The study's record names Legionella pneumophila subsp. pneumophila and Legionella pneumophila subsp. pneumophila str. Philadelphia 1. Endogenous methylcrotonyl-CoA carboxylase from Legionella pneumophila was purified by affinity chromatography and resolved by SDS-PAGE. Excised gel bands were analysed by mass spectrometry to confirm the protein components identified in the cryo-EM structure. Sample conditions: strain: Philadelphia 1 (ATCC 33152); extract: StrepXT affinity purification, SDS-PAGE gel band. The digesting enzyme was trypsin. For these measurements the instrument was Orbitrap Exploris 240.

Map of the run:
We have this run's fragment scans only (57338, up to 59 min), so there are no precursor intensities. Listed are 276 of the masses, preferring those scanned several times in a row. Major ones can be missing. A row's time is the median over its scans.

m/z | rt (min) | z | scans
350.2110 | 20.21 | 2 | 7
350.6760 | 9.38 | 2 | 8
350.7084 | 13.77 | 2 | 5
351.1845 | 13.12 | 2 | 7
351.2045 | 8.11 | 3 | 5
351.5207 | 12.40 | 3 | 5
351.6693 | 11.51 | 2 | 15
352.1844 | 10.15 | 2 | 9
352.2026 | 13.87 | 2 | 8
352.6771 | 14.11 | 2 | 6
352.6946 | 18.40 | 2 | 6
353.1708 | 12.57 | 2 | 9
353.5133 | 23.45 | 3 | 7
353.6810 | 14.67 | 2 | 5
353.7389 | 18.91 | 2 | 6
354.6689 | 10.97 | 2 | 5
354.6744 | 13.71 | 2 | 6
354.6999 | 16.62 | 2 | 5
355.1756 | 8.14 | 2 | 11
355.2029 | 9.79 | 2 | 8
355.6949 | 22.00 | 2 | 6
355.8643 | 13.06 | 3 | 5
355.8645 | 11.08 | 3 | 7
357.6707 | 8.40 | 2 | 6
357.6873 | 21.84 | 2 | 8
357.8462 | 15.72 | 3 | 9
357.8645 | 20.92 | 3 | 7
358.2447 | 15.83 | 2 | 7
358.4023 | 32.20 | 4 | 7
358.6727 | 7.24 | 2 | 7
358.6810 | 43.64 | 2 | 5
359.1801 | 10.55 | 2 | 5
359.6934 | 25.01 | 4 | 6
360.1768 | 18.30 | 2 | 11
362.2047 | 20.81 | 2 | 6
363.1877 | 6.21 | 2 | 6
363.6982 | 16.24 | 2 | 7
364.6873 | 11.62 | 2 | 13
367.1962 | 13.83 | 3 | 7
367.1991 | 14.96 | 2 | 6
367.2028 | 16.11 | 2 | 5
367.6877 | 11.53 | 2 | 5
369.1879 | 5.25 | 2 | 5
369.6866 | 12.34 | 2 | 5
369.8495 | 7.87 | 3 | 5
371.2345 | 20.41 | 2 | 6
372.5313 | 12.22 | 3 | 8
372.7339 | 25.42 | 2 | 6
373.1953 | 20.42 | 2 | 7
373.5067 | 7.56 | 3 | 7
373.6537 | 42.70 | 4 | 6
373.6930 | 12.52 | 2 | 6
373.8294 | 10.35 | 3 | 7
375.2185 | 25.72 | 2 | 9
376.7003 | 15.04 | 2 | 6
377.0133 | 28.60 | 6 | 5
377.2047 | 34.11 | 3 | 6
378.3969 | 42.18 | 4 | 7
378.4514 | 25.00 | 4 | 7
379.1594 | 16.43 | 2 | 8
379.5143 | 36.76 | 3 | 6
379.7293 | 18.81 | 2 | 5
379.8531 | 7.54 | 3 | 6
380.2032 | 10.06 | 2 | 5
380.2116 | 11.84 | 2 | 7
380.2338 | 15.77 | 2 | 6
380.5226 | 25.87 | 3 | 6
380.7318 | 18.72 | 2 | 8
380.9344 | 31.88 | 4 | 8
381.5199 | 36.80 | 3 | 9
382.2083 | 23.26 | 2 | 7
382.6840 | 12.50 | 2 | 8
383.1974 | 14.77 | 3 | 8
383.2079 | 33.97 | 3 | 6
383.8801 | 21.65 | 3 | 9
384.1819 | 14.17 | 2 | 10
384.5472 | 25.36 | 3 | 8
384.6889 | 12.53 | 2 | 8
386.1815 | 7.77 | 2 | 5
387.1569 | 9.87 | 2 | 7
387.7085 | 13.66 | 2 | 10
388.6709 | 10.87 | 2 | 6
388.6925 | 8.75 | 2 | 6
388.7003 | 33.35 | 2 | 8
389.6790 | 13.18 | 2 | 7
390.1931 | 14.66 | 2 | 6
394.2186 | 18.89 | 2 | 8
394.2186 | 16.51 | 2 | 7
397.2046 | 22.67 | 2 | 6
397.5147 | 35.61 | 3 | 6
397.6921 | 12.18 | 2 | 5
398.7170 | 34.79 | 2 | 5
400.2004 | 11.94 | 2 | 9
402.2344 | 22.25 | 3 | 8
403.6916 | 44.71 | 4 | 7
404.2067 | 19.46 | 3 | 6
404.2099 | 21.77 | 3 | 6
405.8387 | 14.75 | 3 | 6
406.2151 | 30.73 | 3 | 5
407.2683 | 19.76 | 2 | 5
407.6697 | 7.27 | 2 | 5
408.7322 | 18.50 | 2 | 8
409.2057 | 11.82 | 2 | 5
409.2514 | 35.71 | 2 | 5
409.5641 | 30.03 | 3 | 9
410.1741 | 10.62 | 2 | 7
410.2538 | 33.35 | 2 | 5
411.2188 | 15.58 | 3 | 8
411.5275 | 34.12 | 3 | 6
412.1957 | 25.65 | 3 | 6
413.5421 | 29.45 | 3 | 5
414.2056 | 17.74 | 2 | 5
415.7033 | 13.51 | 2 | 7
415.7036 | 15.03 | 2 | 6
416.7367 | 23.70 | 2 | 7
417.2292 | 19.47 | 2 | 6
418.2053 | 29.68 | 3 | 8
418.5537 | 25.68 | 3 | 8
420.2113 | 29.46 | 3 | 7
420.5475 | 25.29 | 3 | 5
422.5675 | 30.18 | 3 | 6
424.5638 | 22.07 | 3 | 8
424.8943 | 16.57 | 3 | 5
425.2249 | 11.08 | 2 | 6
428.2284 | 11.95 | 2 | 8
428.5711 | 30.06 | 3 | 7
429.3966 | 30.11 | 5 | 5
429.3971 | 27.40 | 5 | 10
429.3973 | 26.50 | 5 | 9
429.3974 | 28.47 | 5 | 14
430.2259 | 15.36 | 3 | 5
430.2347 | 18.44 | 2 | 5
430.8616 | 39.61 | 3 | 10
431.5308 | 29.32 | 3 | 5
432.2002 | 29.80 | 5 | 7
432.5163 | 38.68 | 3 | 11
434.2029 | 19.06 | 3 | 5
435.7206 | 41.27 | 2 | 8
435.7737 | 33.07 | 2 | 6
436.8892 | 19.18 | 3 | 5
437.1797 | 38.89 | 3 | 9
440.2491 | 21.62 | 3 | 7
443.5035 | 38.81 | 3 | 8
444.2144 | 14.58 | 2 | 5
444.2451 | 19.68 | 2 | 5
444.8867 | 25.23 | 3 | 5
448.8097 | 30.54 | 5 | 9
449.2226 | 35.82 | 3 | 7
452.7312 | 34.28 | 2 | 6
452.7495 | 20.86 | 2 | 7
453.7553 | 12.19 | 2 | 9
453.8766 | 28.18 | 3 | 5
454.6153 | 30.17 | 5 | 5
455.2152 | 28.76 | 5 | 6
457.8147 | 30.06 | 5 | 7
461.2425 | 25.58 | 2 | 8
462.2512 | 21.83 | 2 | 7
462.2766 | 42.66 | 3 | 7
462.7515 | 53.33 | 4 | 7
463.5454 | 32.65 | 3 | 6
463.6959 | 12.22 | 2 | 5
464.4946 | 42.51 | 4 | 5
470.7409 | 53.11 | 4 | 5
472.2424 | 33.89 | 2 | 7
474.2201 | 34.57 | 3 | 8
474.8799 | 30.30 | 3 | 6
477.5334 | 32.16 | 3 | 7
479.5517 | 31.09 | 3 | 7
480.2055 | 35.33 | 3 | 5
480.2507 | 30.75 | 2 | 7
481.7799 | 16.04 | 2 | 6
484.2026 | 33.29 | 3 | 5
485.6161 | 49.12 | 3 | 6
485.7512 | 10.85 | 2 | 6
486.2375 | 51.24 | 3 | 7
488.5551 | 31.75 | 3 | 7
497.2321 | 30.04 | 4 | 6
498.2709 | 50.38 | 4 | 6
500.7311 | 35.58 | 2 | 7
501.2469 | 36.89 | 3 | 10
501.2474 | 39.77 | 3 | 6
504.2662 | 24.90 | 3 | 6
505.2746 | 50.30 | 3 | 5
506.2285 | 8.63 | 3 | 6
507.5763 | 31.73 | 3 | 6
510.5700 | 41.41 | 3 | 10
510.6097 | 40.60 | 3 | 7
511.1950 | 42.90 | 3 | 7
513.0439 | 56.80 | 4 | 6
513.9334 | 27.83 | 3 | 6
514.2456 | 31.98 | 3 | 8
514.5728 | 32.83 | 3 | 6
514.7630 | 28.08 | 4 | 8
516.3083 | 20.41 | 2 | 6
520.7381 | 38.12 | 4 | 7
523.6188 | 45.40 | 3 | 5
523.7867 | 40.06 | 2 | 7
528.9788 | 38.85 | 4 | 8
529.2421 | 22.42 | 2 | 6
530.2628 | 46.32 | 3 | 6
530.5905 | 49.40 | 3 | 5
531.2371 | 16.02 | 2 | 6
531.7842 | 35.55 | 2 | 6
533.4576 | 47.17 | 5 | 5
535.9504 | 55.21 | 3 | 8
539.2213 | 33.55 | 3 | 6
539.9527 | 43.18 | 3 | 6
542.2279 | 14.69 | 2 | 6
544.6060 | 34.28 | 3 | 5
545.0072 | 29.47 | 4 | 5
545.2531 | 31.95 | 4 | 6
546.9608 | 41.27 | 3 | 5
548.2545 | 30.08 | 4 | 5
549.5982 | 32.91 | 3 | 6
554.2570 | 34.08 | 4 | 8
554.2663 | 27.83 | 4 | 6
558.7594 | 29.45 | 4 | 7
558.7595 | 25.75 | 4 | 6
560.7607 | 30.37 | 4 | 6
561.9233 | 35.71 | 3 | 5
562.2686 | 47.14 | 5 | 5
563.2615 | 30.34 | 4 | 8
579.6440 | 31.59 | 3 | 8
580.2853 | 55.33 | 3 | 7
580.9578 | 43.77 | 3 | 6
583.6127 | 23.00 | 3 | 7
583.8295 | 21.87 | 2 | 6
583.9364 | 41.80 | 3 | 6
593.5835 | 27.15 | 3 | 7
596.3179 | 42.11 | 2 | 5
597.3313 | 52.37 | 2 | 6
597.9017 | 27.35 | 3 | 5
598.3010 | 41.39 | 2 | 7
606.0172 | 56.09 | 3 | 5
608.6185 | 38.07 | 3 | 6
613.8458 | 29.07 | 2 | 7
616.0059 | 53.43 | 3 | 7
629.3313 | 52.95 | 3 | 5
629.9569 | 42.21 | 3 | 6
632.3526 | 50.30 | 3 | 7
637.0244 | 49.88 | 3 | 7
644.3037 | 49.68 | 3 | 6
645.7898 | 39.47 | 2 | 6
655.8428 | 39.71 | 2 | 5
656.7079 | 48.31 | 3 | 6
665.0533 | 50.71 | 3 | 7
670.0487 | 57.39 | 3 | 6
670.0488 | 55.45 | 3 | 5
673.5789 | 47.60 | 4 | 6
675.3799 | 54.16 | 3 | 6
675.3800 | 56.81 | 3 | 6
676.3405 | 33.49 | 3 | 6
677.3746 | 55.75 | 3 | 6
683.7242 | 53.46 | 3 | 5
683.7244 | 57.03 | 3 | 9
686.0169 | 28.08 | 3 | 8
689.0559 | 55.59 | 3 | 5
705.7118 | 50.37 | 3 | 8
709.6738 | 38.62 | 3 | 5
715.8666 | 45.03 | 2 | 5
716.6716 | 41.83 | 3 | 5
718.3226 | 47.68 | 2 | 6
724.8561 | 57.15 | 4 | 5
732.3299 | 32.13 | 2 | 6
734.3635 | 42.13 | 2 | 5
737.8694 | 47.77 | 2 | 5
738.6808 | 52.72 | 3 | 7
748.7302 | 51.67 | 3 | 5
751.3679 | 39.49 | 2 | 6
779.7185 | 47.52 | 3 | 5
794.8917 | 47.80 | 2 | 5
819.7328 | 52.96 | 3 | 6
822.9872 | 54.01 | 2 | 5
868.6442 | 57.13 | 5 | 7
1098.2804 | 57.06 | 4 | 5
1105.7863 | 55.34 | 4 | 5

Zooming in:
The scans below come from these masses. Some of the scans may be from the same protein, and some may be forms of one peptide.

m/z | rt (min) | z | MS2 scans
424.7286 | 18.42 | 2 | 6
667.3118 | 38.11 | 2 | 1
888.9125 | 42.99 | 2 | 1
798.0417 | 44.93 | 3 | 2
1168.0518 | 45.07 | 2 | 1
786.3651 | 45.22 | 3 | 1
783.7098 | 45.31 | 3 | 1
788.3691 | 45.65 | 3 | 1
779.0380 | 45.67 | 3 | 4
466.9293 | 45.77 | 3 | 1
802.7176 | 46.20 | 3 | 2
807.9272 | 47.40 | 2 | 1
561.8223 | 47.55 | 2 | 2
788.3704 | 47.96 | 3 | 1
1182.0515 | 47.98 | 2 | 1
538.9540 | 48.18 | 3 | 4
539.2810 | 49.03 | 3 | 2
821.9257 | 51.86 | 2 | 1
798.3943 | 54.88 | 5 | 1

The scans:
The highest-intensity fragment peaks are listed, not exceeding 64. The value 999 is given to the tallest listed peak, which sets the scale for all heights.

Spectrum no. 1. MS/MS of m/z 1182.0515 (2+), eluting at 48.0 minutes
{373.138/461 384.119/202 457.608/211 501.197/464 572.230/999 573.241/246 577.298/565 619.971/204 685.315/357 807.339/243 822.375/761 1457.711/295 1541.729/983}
Proposed sequence: [+27.9949]-ESGAQAIHPGYGFLSENPDFAK
Confidence: possible
Protein: Biotin carboxylase (lpg1829, Q5ZUG9), if the peptide is right
Labelled peaks:
373.14 b4
501.20 b5
572.23 b6
577.30 y5
685.32 b7
822.38 b8
1541.73 y14

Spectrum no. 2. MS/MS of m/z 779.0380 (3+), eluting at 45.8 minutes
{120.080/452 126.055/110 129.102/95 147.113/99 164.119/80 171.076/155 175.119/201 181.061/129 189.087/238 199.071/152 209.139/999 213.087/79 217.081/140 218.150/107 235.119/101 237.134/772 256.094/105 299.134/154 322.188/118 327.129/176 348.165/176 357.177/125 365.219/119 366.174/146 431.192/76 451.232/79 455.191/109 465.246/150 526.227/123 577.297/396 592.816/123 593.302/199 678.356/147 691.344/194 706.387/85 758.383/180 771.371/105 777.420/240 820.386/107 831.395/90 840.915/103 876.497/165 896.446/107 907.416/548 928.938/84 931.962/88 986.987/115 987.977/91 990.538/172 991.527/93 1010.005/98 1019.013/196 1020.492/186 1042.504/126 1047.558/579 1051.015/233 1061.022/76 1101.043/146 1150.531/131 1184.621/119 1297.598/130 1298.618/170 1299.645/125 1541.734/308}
Proposed sequence: ESGAQAIHPGYGFLSENPDFAK
Confidence: confident
Protein: Biotin carboxylase (lpg1829, Q5ZUG9)
Labelled peaks:
120.08 immonium F
129.10 y1-H2O
147.11 y1
189.09 a2
199.07 b2-H2O
217.08 b2
218.15 y2
256.09 b3-H2O
322.19 internal AIH
327.13 b4-H2O
365.22 y3
431.19 internal PDFA
455.19 b5-H2O
526.23 b6-H2O
577.30 y5
691.34 y6
771.37 y14(2+)
820.39 y7
831.40 y15-NH3(2+)
896.45 y16(2+)
907.42 y8
931.96 y17(2+)
986.99 y18-H2O(2+)
1020.49 y9
1051.02 y20-H2O(2+)
1150.53 b12-H2O
1297.60 b13-H2O
1541.73 y14
Looks chimeric with: HVEVQIM[+15.9949]ADNHGNVVNLFER (3+, m/z 779.72): y1 175.12, b2 237.13, y3 451.23, b4 465.25, b5 593.30, y5 678.36, b6 706.39, y7 876.50, y8 990.54, y9 1047.56, y10 1184.62

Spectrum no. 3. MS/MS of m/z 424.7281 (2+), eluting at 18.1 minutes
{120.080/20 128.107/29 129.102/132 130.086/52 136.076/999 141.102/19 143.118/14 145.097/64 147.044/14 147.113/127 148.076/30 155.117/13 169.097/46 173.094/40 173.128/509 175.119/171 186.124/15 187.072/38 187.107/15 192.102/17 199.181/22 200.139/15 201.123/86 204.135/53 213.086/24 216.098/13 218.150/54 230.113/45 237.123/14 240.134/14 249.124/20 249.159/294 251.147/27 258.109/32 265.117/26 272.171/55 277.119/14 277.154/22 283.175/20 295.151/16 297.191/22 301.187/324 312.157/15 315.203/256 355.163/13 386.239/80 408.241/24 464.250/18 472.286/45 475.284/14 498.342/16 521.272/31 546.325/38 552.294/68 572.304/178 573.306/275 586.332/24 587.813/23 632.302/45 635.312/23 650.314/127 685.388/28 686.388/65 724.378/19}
Proposed sequence: YIGEAPAK
Confidence: confident
Protein: Biotin carboxylase (lpg1829, Q5ZUG9)
Labelled peaks:
129.10 y1-H2O
130.09 y1-NH3
136.08 immonium Y
141.10 internal AP-CO
147.11 y1
169.10 internal AP
187.07 internal GE
200.14 y2-H2O
201.12 y2-NH3
218.15 y2
240.13 internal APA
249.16 a2
258.11 internal GEA
277.15 b2
297.19 y3-H2O
315.20 y3
355.16 internal GEAP
386.24 y4
572.30 y6
685.39 y7

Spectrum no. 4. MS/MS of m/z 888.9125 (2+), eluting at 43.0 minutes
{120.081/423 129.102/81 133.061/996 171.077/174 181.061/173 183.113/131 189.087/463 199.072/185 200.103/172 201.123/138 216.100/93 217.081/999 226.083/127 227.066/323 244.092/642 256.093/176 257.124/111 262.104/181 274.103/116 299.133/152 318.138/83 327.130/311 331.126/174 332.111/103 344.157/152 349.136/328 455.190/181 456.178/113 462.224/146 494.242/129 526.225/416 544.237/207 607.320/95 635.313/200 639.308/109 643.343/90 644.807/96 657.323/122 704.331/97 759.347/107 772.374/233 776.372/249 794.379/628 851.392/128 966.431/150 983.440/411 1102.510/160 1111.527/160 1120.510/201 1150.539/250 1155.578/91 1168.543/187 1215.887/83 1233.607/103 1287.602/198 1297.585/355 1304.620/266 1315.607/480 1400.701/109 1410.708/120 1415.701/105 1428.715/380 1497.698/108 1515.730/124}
Compared with scan 2, the neutral mass is about 558.28 Da lighter. Recurring here: that scan's b2. Moved by the same mass: scan 2's y6 to 133.06 (y1 here), y7 to 262.10 (y2 here), y8 to 349.14 (y3 here), y14 to 983.44 (y9 here).
Proposed sequence: ESGAQAIHPGYGFLSEN
Confidence: confident
Protein: Biotin carboxylase (lpg1829, Q5ZUG9)
Labelled peaks:
120.08 immonium F
133.06 y1
183.11 internal LS-H2O
189.09 a2
199.07 b2-H2O
200.10 internal AQ
201.12 internal LS
216.10 internal SGA
217.08 b2
244.09 y2-H2O
256.09 b3-H2O
257.12 internal GAQ
262.10 y2
274.10 b3
327.13 b4-H2O
331.13 y3-H2O
332.11 y3-NH3
344.16 internal SGAQ
349.14 y3
455.19 b5-H2O
456.18 b5-NH3
462.22 y4
526.23 b6-H2O
544.24 b6
639.31 b7-H2O
657.32 b7
772.37 y15-NH3(2+)
776.37 b8-H2O
794.38 b8
966.43 y9-NH3
983.44 y9
1102.51 y10-H2O
1111.53 b11
1120.51 y10
1150.54 b12-H2O
1168.54 b12
1233.61 y11
1287.60 y12-NH3
1297.59 b13-H2O
1304.62 y12
1315.61 b13
1400.70 a14
1410.71 b14-H2O
1428.72 b14
1497.70 b15-H2O
1515.73 b15

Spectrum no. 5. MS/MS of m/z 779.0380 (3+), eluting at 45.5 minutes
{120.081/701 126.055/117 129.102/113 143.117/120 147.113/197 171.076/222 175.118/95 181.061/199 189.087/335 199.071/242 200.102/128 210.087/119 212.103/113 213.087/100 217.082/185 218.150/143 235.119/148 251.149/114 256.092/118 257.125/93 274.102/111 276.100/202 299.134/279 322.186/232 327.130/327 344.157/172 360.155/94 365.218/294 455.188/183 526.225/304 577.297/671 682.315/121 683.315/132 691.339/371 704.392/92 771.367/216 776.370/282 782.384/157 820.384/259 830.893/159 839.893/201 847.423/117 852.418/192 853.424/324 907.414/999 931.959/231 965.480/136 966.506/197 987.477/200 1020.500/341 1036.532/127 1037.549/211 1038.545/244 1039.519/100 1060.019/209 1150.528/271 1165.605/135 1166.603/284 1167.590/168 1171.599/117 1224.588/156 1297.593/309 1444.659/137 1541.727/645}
Same precursor as scan 2 and at about the same time. Recurring here: scan 2's y5, y6, y7, y8, y9, y14, y14(2+) and y17(2+).
Proposed sequence: ESGAQAIHPGYGFLSENPDFAK
Confidence: confident
Protein: Biotin carboxylase (lpg1829, Q5ZUG9)
Labelled peaks:
120.08 immonium F
129.10 y1-H2O
147.11 y1
189.09 a2
199.07 b2-H2O
200.10 internal AQ
212.10 internal NP
213.09 internal PD
217.08 b2
218.15 y2
235.12 internal HP
251.15 internal IH
256.09 b3-H2O
257.13 internal GAQ
274.10 b3
322.19 internal AIH
327.13 b4-H2O
344.16 internal SGAQ
360.16 internal PDF
365.22 y3
455.19 b5-H2O
526.23 b6-H2O
577.30 y5
691.34 y6
771.37 y14(2+)
776.37 b8-H2O
820.38 y7
830.89 y15-H2O(2+)
839.89 y15(2+)
907.41 y8
931.96 y17(2+)
987.48 y18-NH3(2+)
1020.50 y9
1060.02 y20(2+)
1150.53 b12-H2O
1224.59 y11
1297.59 b13-H2O
1541.73 y14

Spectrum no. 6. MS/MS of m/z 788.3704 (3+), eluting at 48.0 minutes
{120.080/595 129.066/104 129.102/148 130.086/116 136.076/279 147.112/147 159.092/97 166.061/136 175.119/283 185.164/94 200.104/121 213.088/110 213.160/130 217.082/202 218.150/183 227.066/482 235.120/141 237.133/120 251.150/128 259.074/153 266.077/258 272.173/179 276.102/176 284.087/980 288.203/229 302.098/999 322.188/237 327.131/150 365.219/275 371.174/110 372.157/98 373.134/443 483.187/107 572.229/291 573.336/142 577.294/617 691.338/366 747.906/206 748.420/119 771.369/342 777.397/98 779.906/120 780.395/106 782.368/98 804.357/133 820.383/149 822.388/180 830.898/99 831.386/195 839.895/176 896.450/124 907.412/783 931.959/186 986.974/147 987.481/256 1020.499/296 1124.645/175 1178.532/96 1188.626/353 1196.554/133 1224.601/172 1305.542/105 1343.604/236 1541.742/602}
Compared with scan 2, the neutral mass is about 28.00 Da heavier. The peaks in common include that scan's y6, y7, y8, y9, y14, y14(2+), y16(2+) and y17(2+).
Proposed sequence: [+27.9949]-ESGAQAIHPGYGFLSENPDFAK
Confidence: likely
Lower-ranked matches: ES[+27.9949]GAQAIHPGYGFLSENPDFAK [unlikely]
Same sequence; the site is what is uncertain.
Protein: Biotin carboxylase (lpg1829, Q5ZUG9)
Labelled peaks, taking the likeliest candidate:
120.08 immonium F
129.07 internal GA
129.10 y1-H2O
130.09 y1-NH3
136.08 immonium Y
147.11 y1
200.10 internal AQ
213.09 internal PD
217.08 a2
218.15 y2
227.07 b2-H2O
235.12 internal HP
251.15 internal IH
284.09 b3-H2O
302.10 b3
322.19 internal AIH
327.13 internal NPD
365.22 y3
373.13 b4
483.19 b5-H2O
572.23 b6
577.29 y5
691.34 y6
771.37 y14(2+)
782.37 p-H2O(3+)
804.36 b8-H2O
820.38 y7
822.39 b8
830.90 y15-H2O(2+)
831.39 y15-NH3(2+)
839.90 y15(2+)
896.45 y16(2+)
907.41 y8
931.96 y17(2+)
986.97 y18-H2O(2+)
987.48 y18-NH3(2+)
1020.50 y9
1178.53 b12-H2O
1196.55 b12
1224.60 y11
1343.60 b13
1541.74 y14

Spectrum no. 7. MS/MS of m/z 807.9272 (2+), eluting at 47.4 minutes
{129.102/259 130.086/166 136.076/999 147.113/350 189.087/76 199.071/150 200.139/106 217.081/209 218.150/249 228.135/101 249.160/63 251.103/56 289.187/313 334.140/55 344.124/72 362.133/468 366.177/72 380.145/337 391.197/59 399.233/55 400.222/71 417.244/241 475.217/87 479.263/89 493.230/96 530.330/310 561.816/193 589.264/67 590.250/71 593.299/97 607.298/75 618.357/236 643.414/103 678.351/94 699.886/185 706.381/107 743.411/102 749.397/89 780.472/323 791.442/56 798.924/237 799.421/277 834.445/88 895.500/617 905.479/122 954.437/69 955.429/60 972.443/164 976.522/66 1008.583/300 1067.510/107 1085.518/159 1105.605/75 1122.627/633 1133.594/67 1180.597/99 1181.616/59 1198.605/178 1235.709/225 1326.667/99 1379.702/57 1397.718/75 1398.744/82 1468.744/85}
Proposed sequence: ESYLNIDHIIQAAK
Confidence: confident
Protein: Biotin carboxylase (lpg1829, Q5ZUG9)
Labelled peaks:
129.10 y1-H2O
130.09 y1-NH3
136.08 immonium Y
147.11 y1
189.09 a2
199.07 b2-H2O
200.14 y2-H2O
217.08 b2
218.15 y2
228.14 internal LN
251.10 internal SY
289.19 y3
362.13 b3-H2O
366.18 internal IDH
380.15 b3
391.20 internal YLN
399.23 y4-H2O
400.22 y4-NH3
417.24 y4
475.22 b4-H2O
479.26 internal IDHI
493.23 b4
530.33 y5
561.82 y10(2+)
589.26 b5-H2O
590.25 b5-NH3
618.36 y11(2+)
643.41 y6
699.89 y12(2+)
743.41 y13(2+)
780.47 y7
798.92 p-H2O(2+)
799.42 p-NH3(2+)
895.50 y8
954.44 b8-H2O
972.44 b8
1008.58 y9
1067.51 b9-H2O
1085.52 b9
1105.61 y10-NH3
1122.63 y10
1180.60 b10-H2O
1198.61 b10
1235.71 y11
1326.67 b11
1379.70 b12-H2O
1468.74 b13

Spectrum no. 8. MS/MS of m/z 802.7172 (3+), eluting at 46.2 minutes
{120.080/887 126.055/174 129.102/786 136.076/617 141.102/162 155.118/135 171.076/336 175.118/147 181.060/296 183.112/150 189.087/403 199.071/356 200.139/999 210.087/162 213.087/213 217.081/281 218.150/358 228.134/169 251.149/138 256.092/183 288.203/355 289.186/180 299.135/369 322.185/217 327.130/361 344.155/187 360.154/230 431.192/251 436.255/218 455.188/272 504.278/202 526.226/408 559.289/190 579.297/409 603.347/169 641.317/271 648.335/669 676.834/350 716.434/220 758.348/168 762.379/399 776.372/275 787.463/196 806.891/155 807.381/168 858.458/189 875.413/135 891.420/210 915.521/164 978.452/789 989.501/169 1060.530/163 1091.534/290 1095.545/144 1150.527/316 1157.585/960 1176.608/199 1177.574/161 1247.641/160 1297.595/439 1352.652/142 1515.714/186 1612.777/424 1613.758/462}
Compared with scan 2, the neutral mass is about 71.04 Da heavier. The peaks in common include scan 2's b2. Shifted by that mass: that scan's y1 to 218.15 (y2 here), y2 to 289.19 (y3 here), y3 to 436.26 (y4 here), y5 to 648.34 (y6 here), y6 to 762.38 (y7 here).
Proposed sequence: ESGAQAIHPGYGFLSENPDFAKA
Confidence: confident
Protein: Biotin carboxylase (lpg1829, Q5ZUG9)
Labelled peaks:
120.08 immonium F
136.08 immonium Y
189.09 a2
199.07 b2-H2O
200.14 y2-H2O
213.09 internal PD
217.08 b2
218.15 y2
251.15 internal IH
256.09 b3-H2O
289.19 y3
322.19 internal AIH
327.13 b4-H2O
344.16 internal SGAQ
360.15 internal PDF
431.19 internal PDFA
436.26 y4
455.19 b5-H2O
526.23 b6-H2O
559.29 internal PDFAK
648.34 y6
762.38 y7
776.37 b8-H2O
806.89 y15(2+)
875.41 y16(2+)
891.42 b9
978.45 y9
1091.53 y10
1095.55 y21(2+)
1150.53 b12-H2O
1297.60 b13-H2O
1515.71 b15
1612.78 y15

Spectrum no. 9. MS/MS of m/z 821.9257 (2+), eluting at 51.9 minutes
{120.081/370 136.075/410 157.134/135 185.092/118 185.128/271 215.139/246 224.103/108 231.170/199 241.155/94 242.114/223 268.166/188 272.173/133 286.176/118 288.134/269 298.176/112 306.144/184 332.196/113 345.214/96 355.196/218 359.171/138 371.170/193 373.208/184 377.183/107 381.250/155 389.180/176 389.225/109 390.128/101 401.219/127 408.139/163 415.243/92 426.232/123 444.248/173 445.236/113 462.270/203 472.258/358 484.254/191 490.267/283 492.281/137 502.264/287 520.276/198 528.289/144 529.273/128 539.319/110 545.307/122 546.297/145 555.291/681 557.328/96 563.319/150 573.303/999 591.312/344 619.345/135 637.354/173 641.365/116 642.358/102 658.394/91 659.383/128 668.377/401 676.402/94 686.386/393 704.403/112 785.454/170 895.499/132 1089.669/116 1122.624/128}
Proposed sequence: no confident match

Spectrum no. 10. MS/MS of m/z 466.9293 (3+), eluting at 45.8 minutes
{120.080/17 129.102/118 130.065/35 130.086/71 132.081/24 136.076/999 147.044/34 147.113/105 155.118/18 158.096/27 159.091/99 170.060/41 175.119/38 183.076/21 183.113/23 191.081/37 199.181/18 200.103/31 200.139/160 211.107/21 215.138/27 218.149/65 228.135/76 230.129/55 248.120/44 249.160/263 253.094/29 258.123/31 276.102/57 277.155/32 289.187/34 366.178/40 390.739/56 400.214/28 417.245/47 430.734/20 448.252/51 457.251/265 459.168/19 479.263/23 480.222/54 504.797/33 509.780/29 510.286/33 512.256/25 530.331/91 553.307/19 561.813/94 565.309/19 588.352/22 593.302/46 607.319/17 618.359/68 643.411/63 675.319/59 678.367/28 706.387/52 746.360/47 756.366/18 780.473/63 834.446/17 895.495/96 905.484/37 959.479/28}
Compared with scan 7, this peptide measures about 216.07 Da lighter. Shared peaks include scan 7's y3, y4, y5, y6, y7, y8, y10(2+) and y11(2+). Shifted by that mass: that scan's b4 to 277.16 (b2 here), b8 to 756.37 (b6 here).
Proposed sequence: YLNIDHIIQAAK
Confidence: confident
Protein: Biotin carboxylase (lpg1829, Q5ZUG9)
Labelled peaks:
129.10 y1-H2O
130.09 y1-NH3
136.08 immonium Y
147.11 y1
200.10 internal QA
200.14 y2-H2O
218.15 y2
228.14 internal LN
249.16 a2
253.09 internal DH
277.16 b2
289.19 y3
366.18 internal IDH
390.74 y7(2+)
400.21 y4-NH3
417.25 y4
448.25 y8(2+)
479.26 internal IDHI
480.22 internal NIDH
504.80 y9(2+)
530.33 y5
553.31 y10-NH3(2+)
561.81 y10(2+)
618.36 y11(2+)
643.41 y6
756.37 b6
780.47 y7
895.50 y8

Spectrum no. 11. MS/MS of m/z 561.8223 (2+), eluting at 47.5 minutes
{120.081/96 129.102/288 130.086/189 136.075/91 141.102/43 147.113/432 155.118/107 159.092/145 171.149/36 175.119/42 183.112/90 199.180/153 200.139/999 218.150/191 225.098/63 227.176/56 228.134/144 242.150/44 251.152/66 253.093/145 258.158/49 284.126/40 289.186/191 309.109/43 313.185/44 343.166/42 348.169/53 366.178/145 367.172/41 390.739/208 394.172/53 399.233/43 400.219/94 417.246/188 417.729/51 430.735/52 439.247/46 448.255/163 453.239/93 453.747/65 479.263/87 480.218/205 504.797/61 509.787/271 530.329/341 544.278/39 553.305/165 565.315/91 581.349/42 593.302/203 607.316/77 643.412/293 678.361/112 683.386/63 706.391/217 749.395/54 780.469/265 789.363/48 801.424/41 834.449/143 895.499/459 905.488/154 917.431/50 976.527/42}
Relative to scan 10, this peptide measures about 276.14 Da lighter. Shared peaks include scan 10's y4, y5, y6, y7, y7(2+), y8, y8(2+) and y9(2+). Shifted by that mass: that scan's b6 to 480.22 (b4 here).
Proposed sequence: NIDHIIQAAK
Confidence: probable
Protein: Biotin carboxylase (lpg1829, Q5ZUG9)
Labelled peaks:
129.10 y1-H2O
130.09 y1-NH3
147.11 y1
199.18 internal II-CO
200.14 a2
218.15 y2
225.10 internal DH-CO
227.18 internal II
228.13 b2
242.15 internal IQ
251.15 internal HI
253.09 internal DH
289.19 y3
313.19 internal IQA
343.17 b3
366.18 internal IDH
390.74 y7(2+)
399.23 y4-H2O
400.22 y4-NH3
417.25 y4
417.73 b7(2+)
439.25 y8-H2O(2+)
448.26 y8(2+)
453.24 b8(2+)
479.26 internal IDHI
480.22 b4
504.80 y9(2+)
530.33 y5
553.31 p-NH3(2+)
593.30 b5
643.41 y6
706.39 b6
780.47 y7
834.45 b7
895.50 y8
905.49 b8
976.53 b9

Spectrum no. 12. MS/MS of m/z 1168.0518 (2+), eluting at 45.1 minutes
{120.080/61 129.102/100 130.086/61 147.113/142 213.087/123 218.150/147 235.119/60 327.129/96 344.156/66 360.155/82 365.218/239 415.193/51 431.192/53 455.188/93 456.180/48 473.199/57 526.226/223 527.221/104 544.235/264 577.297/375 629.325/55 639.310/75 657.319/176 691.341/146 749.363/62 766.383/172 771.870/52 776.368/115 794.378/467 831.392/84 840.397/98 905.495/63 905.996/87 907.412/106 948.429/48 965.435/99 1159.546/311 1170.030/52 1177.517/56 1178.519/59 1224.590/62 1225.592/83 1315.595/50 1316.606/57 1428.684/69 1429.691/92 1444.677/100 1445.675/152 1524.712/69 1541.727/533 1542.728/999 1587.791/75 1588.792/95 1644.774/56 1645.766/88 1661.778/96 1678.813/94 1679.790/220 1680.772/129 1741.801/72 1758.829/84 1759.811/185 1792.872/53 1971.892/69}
The same neutral mass as scan 2, in a different charge state. Recurring here: that scan's y1, y2, y3, y5, y6, y8 and y14.
Proposed sequence: ESGAQAIHPGYGFLSENPDFAK
Confidence: confident
Protein: Biotin carboxylase (lpg1829, Q5ZUG9)
Labelled peaks:
120.08 immonium F
129.10 y1-H2O
130.09 y1-NH3
147.11 y1
213.09 internal PD
218.15 y2
235.12 internal HP
327.13 b4-H2O
344.16 internal SGAQ
360.16 internal PDF
365.22 y3
431.19 internal PDFA
455.19 b5-H2O
473.20 b5
526.23 b6-H2O
544.24 b6
577.30 y5
629.33 a7
639.31 b7-H2O
657.32 b7
691.34 y6
749.36 b15-H2O(2+)
766.38 a8
776.37 b8-H2O
794.38 b8
907.41 y8
1159.55 p-NH3(2+)
1224.59 y11
1225.59 y11 M+1
1315.60 b13
1316.61 b13 M+1
1428.68 b14
1429.69 b14 M+1
1444.68 y13
1445.68 y13 M+1
1524.71 y14-NH3
1541.73 y14
1644.77 b16
1645.77 b16 M+1

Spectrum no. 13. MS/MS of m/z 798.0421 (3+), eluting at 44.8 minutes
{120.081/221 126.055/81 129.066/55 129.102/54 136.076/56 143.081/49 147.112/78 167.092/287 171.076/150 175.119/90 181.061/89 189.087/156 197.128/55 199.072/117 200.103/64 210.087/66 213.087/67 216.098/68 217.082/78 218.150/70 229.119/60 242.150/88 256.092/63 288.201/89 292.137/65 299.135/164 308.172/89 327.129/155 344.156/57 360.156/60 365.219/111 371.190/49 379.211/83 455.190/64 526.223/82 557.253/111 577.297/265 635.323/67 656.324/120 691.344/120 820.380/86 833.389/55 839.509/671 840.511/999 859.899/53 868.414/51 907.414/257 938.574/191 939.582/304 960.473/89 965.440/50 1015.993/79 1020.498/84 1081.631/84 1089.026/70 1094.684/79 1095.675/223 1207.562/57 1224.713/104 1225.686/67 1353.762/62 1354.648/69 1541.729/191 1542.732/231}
Relative to scan 2, this peptide measures about 57.01 Da heavier. The peaks in common include that scan's y2, y3, y5, y6, y7, y8, y9 and y14. Shifted by that mass, divided by the ion's charge: that scan's y17(2+) to 960.47.
Proposed sequence: ESGAQAIH[+57.0215]PGYGFLSENPDFAK
Confidence: probable
Protein: Biotin carboxylase (lpg1829, Q5ZUG9)
Labelled peaks:
120.08 immonium F
129.10 y1-H2O
136.08 immonium Y
147.11 y1
189.09 a2
199.07 b2-H2O
216.10 internal SGA
217.08 b2
218.15 y2
256.09 b3-H2O
327.13 b4-H2O
344.16 internal SGAQ
360.16 internal PDF
365.22 y3
379.21 internal AIH[+57.0215]
455.19 b5-H2O
526.22 b6-H2O
577.30 y5
691.34 y6
820.38 y7
833.39 b8-H2O
859.90 y15-NH3(2+)
868.41 y15(2+)
907.41 y8
960.47 y17(2+)
1015.99 y18-NH3(2+)
1020.50 y9
1207.56 b12-H2O
1541.73 y14
1542.73 y14 M+1

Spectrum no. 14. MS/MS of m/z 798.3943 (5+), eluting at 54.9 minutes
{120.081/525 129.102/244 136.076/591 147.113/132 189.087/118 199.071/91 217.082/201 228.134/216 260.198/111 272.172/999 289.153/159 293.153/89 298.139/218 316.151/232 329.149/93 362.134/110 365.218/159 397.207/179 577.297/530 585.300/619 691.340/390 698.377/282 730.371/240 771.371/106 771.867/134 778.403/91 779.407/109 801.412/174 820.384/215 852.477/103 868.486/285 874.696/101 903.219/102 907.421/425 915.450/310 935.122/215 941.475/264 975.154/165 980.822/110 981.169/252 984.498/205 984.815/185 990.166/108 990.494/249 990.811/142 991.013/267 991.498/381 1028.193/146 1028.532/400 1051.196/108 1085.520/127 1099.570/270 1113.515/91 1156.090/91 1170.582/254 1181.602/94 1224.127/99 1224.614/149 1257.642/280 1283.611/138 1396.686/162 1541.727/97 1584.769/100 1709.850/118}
Proposed sequence: ESYLNIDHIIQAAK[+57.0215]ESGAQAIHPGYGFLSENPDFAK
Confidence: unlikely
Lower-ranked matches: ESYLNIDHIIQAAKESGAQAIH[+57.0215]PGYGFLSENPDFAK [unlikely]
Same sequence; the site is what is uncertain.
Protein: Biotin carboxylase (lpg1829, Q5ZUG9), if the peptide is right
Labelled peaks, taking the likeliest candidate:
120.08 immonium F
129.10 y1-H2O
136.08 immonium Y
147.11 y1
189.09 a2
199.07 b2-H2O
217.08 b2
289.15 y5(2+)
362.13 b3-H2O
365.22 y3
577.30 y5
691.34 y6
771.37 y14(2+)
771.87 y14(2+) M+1
820.38 y7
907.42 y8
990.17 b27(3+)
990.49 b18-H2O(2+)
1085.52 b9
1224.13 b22(2+)
1541.73 y14

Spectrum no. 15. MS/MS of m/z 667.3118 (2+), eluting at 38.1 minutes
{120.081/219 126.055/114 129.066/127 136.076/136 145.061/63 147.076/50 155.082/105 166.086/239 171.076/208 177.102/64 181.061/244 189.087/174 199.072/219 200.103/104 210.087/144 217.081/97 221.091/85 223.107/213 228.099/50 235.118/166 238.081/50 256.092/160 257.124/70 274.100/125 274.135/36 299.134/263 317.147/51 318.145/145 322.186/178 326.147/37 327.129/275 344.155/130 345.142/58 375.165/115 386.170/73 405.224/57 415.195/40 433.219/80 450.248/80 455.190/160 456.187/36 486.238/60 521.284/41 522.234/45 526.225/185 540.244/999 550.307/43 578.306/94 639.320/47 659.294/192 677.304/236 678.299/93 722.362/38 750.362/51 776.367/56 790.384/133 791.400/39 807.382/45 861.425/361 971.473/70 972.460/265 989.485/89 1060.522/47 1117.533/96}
Compared with scan 4, the neutral mass is about 443.20 Da lighter. The peaks in common include that scan's b2 and b3. Moved by the same mass: scan 4's y9 to 540.24 (y5 here), y10 to 677.30 (y6 here), y12 to 861.43 (y8 here).
Proposed sequence: ESGAQAIHPGYGF
Confidence: confident
Protein: Biotin carboxylase (lpg1829, Q5ZUG9)
Labelled peaks:
120.08 immonium F
129.07 internal GA
136.08 immonium Y
145.06 internal SG
155.08 internal PG
166.09 y1
189.09 a2
199.07 b2-H2O
200.10 internal AQ
217.08 b2
221.09 internal GY
223.11 y2
235.12 internal HP
256.09 b3-H2O
257.12 internal GAQ
274.10 b3
317.15 a4
318.15 internal PGY
322.19 internal AIH
327.13 b4-H2O
344.16 internal SGAQ
345.14 b4
375.17 internal PGYG
386.17 y3
405.22 internal IHPG
450.25 internal QAIH
455.19 b5-H2O
526.23 b6-H2O
540.24 y5
677.30 y6
776.37 b8-H2O
790.38 y7
861.43 y8
972.46 y9-NH3
989.49 y9
1060.52 y10
1117.53 y11

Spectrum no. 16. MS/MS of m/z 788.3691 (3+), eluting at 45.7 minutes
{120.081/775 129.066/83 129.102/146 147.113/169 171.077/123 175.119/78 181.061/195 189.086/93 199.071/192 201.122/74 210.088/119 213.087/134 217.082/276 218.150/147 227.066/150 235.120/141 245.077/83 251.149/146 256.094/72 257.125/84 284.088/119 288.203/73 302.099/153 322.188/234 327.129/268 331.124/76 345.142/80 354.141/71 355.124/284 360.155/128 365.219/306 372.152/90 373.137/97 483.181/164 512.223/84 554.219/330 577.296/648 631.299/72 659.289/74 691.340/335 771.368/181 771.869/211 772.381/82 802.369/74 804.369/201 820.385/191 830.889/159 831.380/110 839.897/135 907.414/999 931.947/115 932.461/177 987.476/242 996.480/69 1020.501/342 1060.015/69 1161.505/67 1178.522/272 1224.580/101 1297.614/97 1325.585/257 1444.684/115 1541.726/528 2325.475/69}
Against scan 2, the neutral mass is about 27.99 Da heavier. Recurring here: that scan's y3, y5, y6, y7, y8, y9, y14 and y14(2+). Shifted by that mass: that scan's b2 to 245.08.
Proposed sequence: ES[+27.9949]GAQAIHPGYGFLSENPDFAK
Confidence: likely
Lower-ranked matches: [+27.9949]-ESGAQAIHPGYGFLSENPDFAK [unlikely]
Same sequence; the site is what is uncertain.
Protein: Biotin carboxylase (lpg1829, Q5ZUG9)
Labelled peaks, taking the likeliest candidate:
120.08 immonium F
129.07 internal GA
129.10 y1-H2O
147.11 y1
201.12 y2-NH3
213.09 internal PD
217.08 a2
218.15 y2
227.07 b2-H2O
235.12 internal HP
245.08 b2
251.15 internal IH
257.13 internal GAQ
284.09 b3-H2O
302.10 b3
322.19 internal AIH
327.13 internal NPD
331.12 internal SEN
345.14 a4
355.12 b4-H2O
360.16 internal PDF
365.22 y3
372.15 internal S[+27.9949]GAQ
373.14 b4
483.18 b5-H2O
554.22 b6-H2O
577.30 y5
691.34 y6
771.37 y14(2+)
771.87 y14(2+) M+1
802.37 y7-H2O
804.37 b8-H2O
820.39 y7
830.89 y15-H2O(2+)
831.38 y15-NH3(2+)
839.90 y15(2+)
907.41 y8
987.48 y18-NH3(2+)
1020.50 y9
1060.02 y20(2+)
1178.52 b12-H2O
1224.58 y11
1325.59 b13-H2O
1444.68 y13
1541.73 y14

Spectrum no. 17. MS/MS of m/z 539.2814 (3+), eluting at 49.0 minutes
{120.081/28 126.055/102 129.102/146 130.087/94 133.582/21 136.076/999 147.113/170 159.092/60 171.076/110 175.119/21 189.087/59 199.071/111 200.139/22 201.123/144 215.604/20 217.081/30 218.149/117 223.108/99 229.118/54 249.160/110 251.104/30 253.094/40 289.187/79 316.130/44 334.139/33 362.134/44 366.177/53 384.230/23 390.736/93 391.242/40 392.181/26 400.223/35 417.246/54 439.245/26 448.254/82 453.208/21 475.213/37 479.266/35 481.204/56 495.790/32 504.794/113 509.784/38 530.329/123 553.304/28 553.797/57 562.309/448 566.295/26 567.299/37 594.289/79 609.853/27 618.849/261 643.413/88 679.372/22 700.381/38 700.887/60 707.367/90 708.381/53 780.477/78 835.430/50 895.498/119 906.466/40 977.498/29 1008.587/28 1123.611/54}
Compared with scan 7, the neutral mass is about 0.98 Da heavier. Shared peaks include scan 7's y2, y3, y4, y5, y6, y7, y8 and y9. Shifted by that mass, divided by the ion's charge: that scan's y10 to 1123.61, y10(2+) to 562.31, y11(2+) to 618.85, y12(2+) to 700.38.
Proposed sequence: ESYLN[+0.9840]IDHIIQAAK
Confidence: confident
Protein: Biotin carboxylase (lpg1829, Q5ZUG9)
Labelled peaks:
129.10 y1-H2O
130.09 y1-NH3
136.08 immonium Y
147.11 y1
189.09 a2
199.07 b2-H2O
200.14 y2-H2O
201.12 y2-NH3
217.08 b2
218.15 y2
223.11 internal SY-CO
229.12 internal LN[+0.9840]
251.10 internal SY
253.09 internal DH
289.19 y3
362.13 b3-H2O
366.18 internal IDH
390.74 y7(2+)
392.18 internal YLN[+0.9840]
400.22 y4-NH3
417.25 y4
439.25 y8-H2O(2+)
448.25 y8(2+)
475.21 b4-H2O
481.20 internal N[+0.9840]IDH
495.79 y9-H2O(2+)
504.79 y9(2+)
530.33 y5
553.30 y10-H2O(2+)
553.80 y10-NH3(2+)
562.31 y10(2+)
618.85 y11(2+)
643.41 y6
700.38 y12(2+)
700.89 y12(2+) M+1
780.48 y7
895.50 y8
1008.59 y9
1123.61 y10

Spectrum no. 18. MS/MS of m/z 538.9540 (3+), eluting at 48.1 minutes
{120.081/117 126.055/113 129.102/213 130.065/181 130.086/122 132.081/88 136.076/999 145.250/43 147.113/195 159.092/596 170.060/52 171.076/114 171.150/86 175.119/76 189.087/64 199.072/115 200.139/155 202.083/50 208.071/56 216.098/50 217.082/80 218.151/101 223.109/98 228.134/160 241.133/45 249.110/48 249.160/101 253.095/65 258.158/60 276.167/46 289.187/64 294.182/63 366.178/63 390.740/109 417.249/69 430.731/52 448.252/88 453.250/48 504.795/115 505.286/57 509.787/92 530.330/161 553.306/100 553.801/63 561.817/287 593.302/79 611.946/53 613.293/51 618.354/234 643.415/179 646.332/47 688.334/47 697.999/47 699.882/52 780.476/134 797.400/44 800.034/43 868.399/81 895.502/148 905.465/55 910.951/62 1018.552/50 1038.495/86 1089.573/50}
Same neutral mass as scan 7, in a different charge state. Recurring here: scan 7's y4, y5, y6, y7, y8, y10(2+), y11(2+) and y12(2+).
Proposed sequence: ESYLNIDHIIQAAK
Confidence: confident
Protein: Biotin carboxylase (lpg1829, Q5ZUG9)
Labelled peaks:
129.10 y1-H2O
130.09 y1-NH3
136.08 immonium Y
147.11 y1
189.09 a2
199.07 b2-H2O
200.14 y2-H2O
217.08 b2
218.15 y2
228.13 internal LN
253.10 internal DH
289.19 y3
366.18 internal IDH
390.74 y7(2+)
417.25 y4
448.25 y8(2+)
504.80 y9(2+)
530.33 y5
553.31 y10-NH3(2+)
561.82 y10(2+)
618.35 y11(2+)
643.42 y6
699.88 y12(2+)
780.48 y7
895.50 y8

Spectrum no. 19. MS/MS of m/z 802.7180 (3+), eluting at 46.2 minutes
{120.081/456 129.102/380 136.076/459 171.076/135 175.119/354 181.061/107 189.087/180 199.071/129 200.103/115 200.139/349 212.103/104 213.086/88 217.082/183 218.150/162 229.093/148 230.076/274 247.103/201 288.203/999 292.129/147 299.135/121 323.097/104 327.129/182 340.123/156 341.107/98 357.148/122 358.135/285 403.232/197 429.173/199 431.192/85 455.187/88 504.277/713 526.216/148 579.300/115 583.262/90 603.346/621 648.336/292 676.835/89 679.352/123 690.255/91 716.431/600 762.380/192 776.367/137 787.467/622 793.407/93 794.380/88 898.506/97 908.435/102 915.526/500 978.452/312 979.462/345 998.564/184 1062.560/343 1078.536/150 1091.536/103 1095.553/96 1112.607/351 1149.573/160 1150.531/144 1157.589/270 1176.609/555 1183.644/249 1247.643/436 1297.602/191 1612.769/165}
Same precursor as scan 8 and at about the same time. Recurring here: that scan's b2, y2, y6, y7, y9, y10 and y15.
Proposed sequence: ESGAQAIHPGYGFLSENPDFAKA
Confidence: probable
Protein: Biotin carboxylase (lpg1829, Q5ZUG9)
Labelled peaks:
120.08 immonium F
136.08 immonium Y
189.09 a2
199.07 b2-H2O
200.14 y2-H2O
217.08 b2
218.15 y2
327.13 b4-H2O
431.19 internal PDFA
455.19 b5-H2O
648.34 y6
762.38 y7
776.37 b8-H2O
794.38 b8
978.45 y9
979.46 y9 M+1
1091.54 y10
1150.53 b12-H2O
1297.60 b13-H2O
1612.77 y15

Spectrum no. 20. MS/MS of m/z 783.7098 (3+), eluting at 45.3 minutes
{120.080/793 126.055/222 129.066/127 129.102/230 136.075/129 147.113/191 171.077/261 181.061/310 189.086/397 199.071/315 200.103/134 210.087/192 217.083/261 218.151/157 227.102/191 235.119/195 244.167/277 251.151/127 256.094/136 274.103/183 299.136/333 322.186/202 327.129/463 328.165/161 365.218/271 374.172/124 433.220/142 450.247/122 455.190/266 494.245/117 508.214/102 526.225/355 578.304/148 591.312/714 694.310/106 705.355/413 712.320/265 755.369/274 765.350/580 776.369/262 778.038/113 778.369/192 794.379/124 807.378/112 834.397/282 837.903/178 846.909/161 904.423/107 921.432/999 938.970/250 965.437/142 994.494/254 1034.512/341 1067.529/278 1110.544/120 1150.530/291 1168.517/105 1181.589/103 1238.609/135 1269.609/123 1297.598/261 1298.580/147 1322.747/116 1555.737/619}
Proposed sequence: no peptide assigned

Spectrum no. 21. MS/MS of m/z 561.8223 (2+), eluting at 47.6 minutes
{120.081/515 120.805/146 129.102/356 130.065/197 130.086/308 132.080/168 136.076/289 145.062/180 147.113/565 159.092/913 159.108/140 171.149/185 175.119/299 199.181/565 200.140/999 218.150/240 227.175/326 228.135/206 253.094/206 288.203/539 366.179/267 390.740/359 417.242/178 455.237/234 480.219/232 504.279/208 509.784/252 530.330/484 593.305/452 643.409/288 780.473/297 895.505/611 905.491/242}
The same precursor as scan 11 and at about the same time. Recurring here: scan 11's y1, y2, y4, y5, y6, y7, y7(2+) and y8.
Proposed sequence: NIDHIIQAAK
Confidence: probable
Protein: Biotin carboxylase (lpg1829, Q5ZUG9)
Labelled peaks:
129.10 y1-H2O
130.09 y1-NH3
147.11 y1
199.18 internal II-CO
200.14 a2
218.15 y2
227.18 internal II
228.14 b2
253.09 internal DH
366.18 internal IDH
390.74 y7(2+)
417.24 y4
480.22 b4
530.33 y5
593.31 b5
643.41 y6
780.47 y7
895.51 y8
905.49 b8

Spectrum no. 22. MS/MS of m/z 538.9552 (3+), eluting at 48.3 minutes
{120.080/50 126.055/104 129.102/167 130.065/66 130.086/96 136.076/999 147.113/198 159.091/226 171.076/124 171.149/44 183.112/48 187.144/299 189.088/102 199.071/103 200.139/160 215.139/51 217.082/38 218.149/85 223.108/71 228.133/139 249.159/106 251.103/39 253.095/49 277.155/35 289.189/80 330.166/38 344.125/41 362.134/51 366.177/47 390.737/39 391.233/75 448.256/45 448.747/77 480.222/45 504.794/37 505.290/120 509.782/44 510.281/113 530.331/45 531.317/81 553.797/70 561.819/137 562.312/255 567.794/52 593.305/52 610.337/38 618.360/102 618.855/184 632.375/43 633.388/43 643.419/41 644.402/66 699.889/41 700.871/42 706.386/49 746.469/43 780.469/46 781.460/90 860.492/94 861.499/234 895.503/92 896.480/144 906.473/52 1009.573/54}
Same precursor as scan 18 and at about the same time. The peaks in common include scan 18's y7, y7(2+), y8, y8(2+), y9(2+), y10(2+), y11(2+) and y12(2+).
Proposed sequence: ESYLNIDHIIQAAK
Confidence: confident
Protein: Biotin carboxylase (lpg1829, Q5ZUG9)
Labelled peaks:
129.10 y1-H2O
130.09 y1-NH3
136.08 immonium Y
147.11 y1
189.09 a2
199.07 b2-H2O
200.14 y2-H2O
217.08 b2
218.15 y2
289.19 y3
362.13 b3-H2O
366.18 internal IDH
390.74 y7(2+)
448.26 y8(2+)
480.22 internal NIDH
504.79 y9(2+)
530.33 y5
561.82 y10(2+)
618.36 y11(2+)
643.42 y6
699.89 y12(2+)
780.47 y7
895.50 y8

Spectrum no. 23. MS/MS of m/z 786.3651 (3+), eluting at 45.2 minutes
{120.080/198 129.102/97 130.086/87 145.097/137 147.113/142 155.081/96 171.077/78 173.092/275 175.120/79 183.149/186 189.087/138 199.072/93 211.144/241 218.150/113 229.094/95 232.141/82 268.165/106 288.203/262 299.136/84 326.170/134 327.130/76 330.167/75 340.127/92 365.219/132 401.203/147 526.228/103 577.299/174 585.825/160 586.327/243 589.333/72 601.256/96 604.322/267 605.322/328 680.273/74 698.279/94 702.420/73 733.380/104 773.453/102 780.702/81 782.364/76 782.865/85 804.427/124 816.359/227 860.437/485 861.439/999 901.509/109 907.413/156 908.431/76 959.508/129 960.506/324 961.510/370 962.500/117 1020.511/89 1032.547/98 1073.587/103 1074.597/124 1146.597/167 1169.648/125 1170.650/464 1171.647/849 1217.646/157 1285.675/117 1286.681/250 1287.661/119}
Proposed sequence: no peptide assigned

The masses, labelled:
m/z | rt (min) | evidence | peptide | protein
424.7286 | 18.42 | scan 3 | YIGEAPAK | Biotin carboxylase (Q5ZUG9)
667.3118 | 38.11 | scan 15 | ESGAQAIHPGYGF | Biotin carboxylase (Q5ZUG9)
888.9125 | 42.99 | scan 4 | ESGAQAIHPGYGFLSEN | Biotin carboxylase (Q5ZUG9)
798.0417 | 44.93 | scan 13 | ESGAQAIH[+57.0215]PGYGFLSENPDFAK | Biotin carboxylase (Q5ZUG9)
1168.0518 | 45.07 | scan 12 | ESGAQAIHPGYGFLSENPDFAK | Biotin carboxylase (Q5ZUG9)
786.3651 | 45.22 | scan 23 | unknown | -
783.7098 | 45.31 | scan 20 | unknown | -
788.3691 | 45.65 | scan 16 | ES[+27.9949]GAQAIHPGYGFLSENPDFAK (site uncertain) | Biotin carboxylase (Q5ZUG9)
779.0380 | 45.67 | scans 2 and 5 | ESGAQAIHPGYGFLSENPDFAK | Biotin carboxylase (Q5ZUG9)
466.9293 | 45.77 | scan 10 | YLNIDHIIQAAK | Biotin carboxylase (Q5ZUG9)
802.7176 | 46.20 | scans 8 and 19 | ESGAQAIHPGYGFLSENPDFAKA | Biotin carboxylase (Q5ZUG9)
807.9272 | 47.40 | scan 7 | ESYLNIDHIIQAAK | Biotin carboxylase (Q5ZUG9)
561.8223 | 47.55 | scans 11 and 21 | NIDHIIQAAK | Biotin carboxylase (Q5ZUG9)
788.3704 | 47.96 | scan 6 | [+27.9949]-ESGAQAIHPGYGFLSENPDFAK (site uncertain) | Biotin carboxylase (Q5ZUG9)
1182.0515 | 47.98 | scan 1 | [+27.9949]-ESGAQAIHPGYGFLSENPDFAK (only a guess) | Biotin carboxylase (Q5ZUG9), if the peptide is right
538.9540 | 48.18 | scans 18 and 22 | ESYLNIDHIIQAAK | Biotin carboxylase (Q5ZUG9)
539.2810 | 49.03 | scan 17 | ESYLN[+0.9840]IDHIIQAAK | Biotin carboxylase (Q5ZUG9)
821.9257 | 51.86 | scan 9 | unknown | -
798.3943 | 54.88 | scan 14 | ESYLNIDHIIQAAK[+57.0215]ESGAQAIHPGYGFLSENPDFAK (only a guess) | Biotin carboxylase (Q5ZUG9), if the peptide is right

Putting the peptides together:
- Scans 2, 3, 4, 5, 6, 7, 8, 10, 11, 12, 13, 15, 16, 17, 18, 19, 21 and 22: 8 peptides of Biotin carboxylase (lpg1829, Q5ZUG9). These scans cover residues 73-117 of its 677 residues. Scans 1 and 14 may belong here too.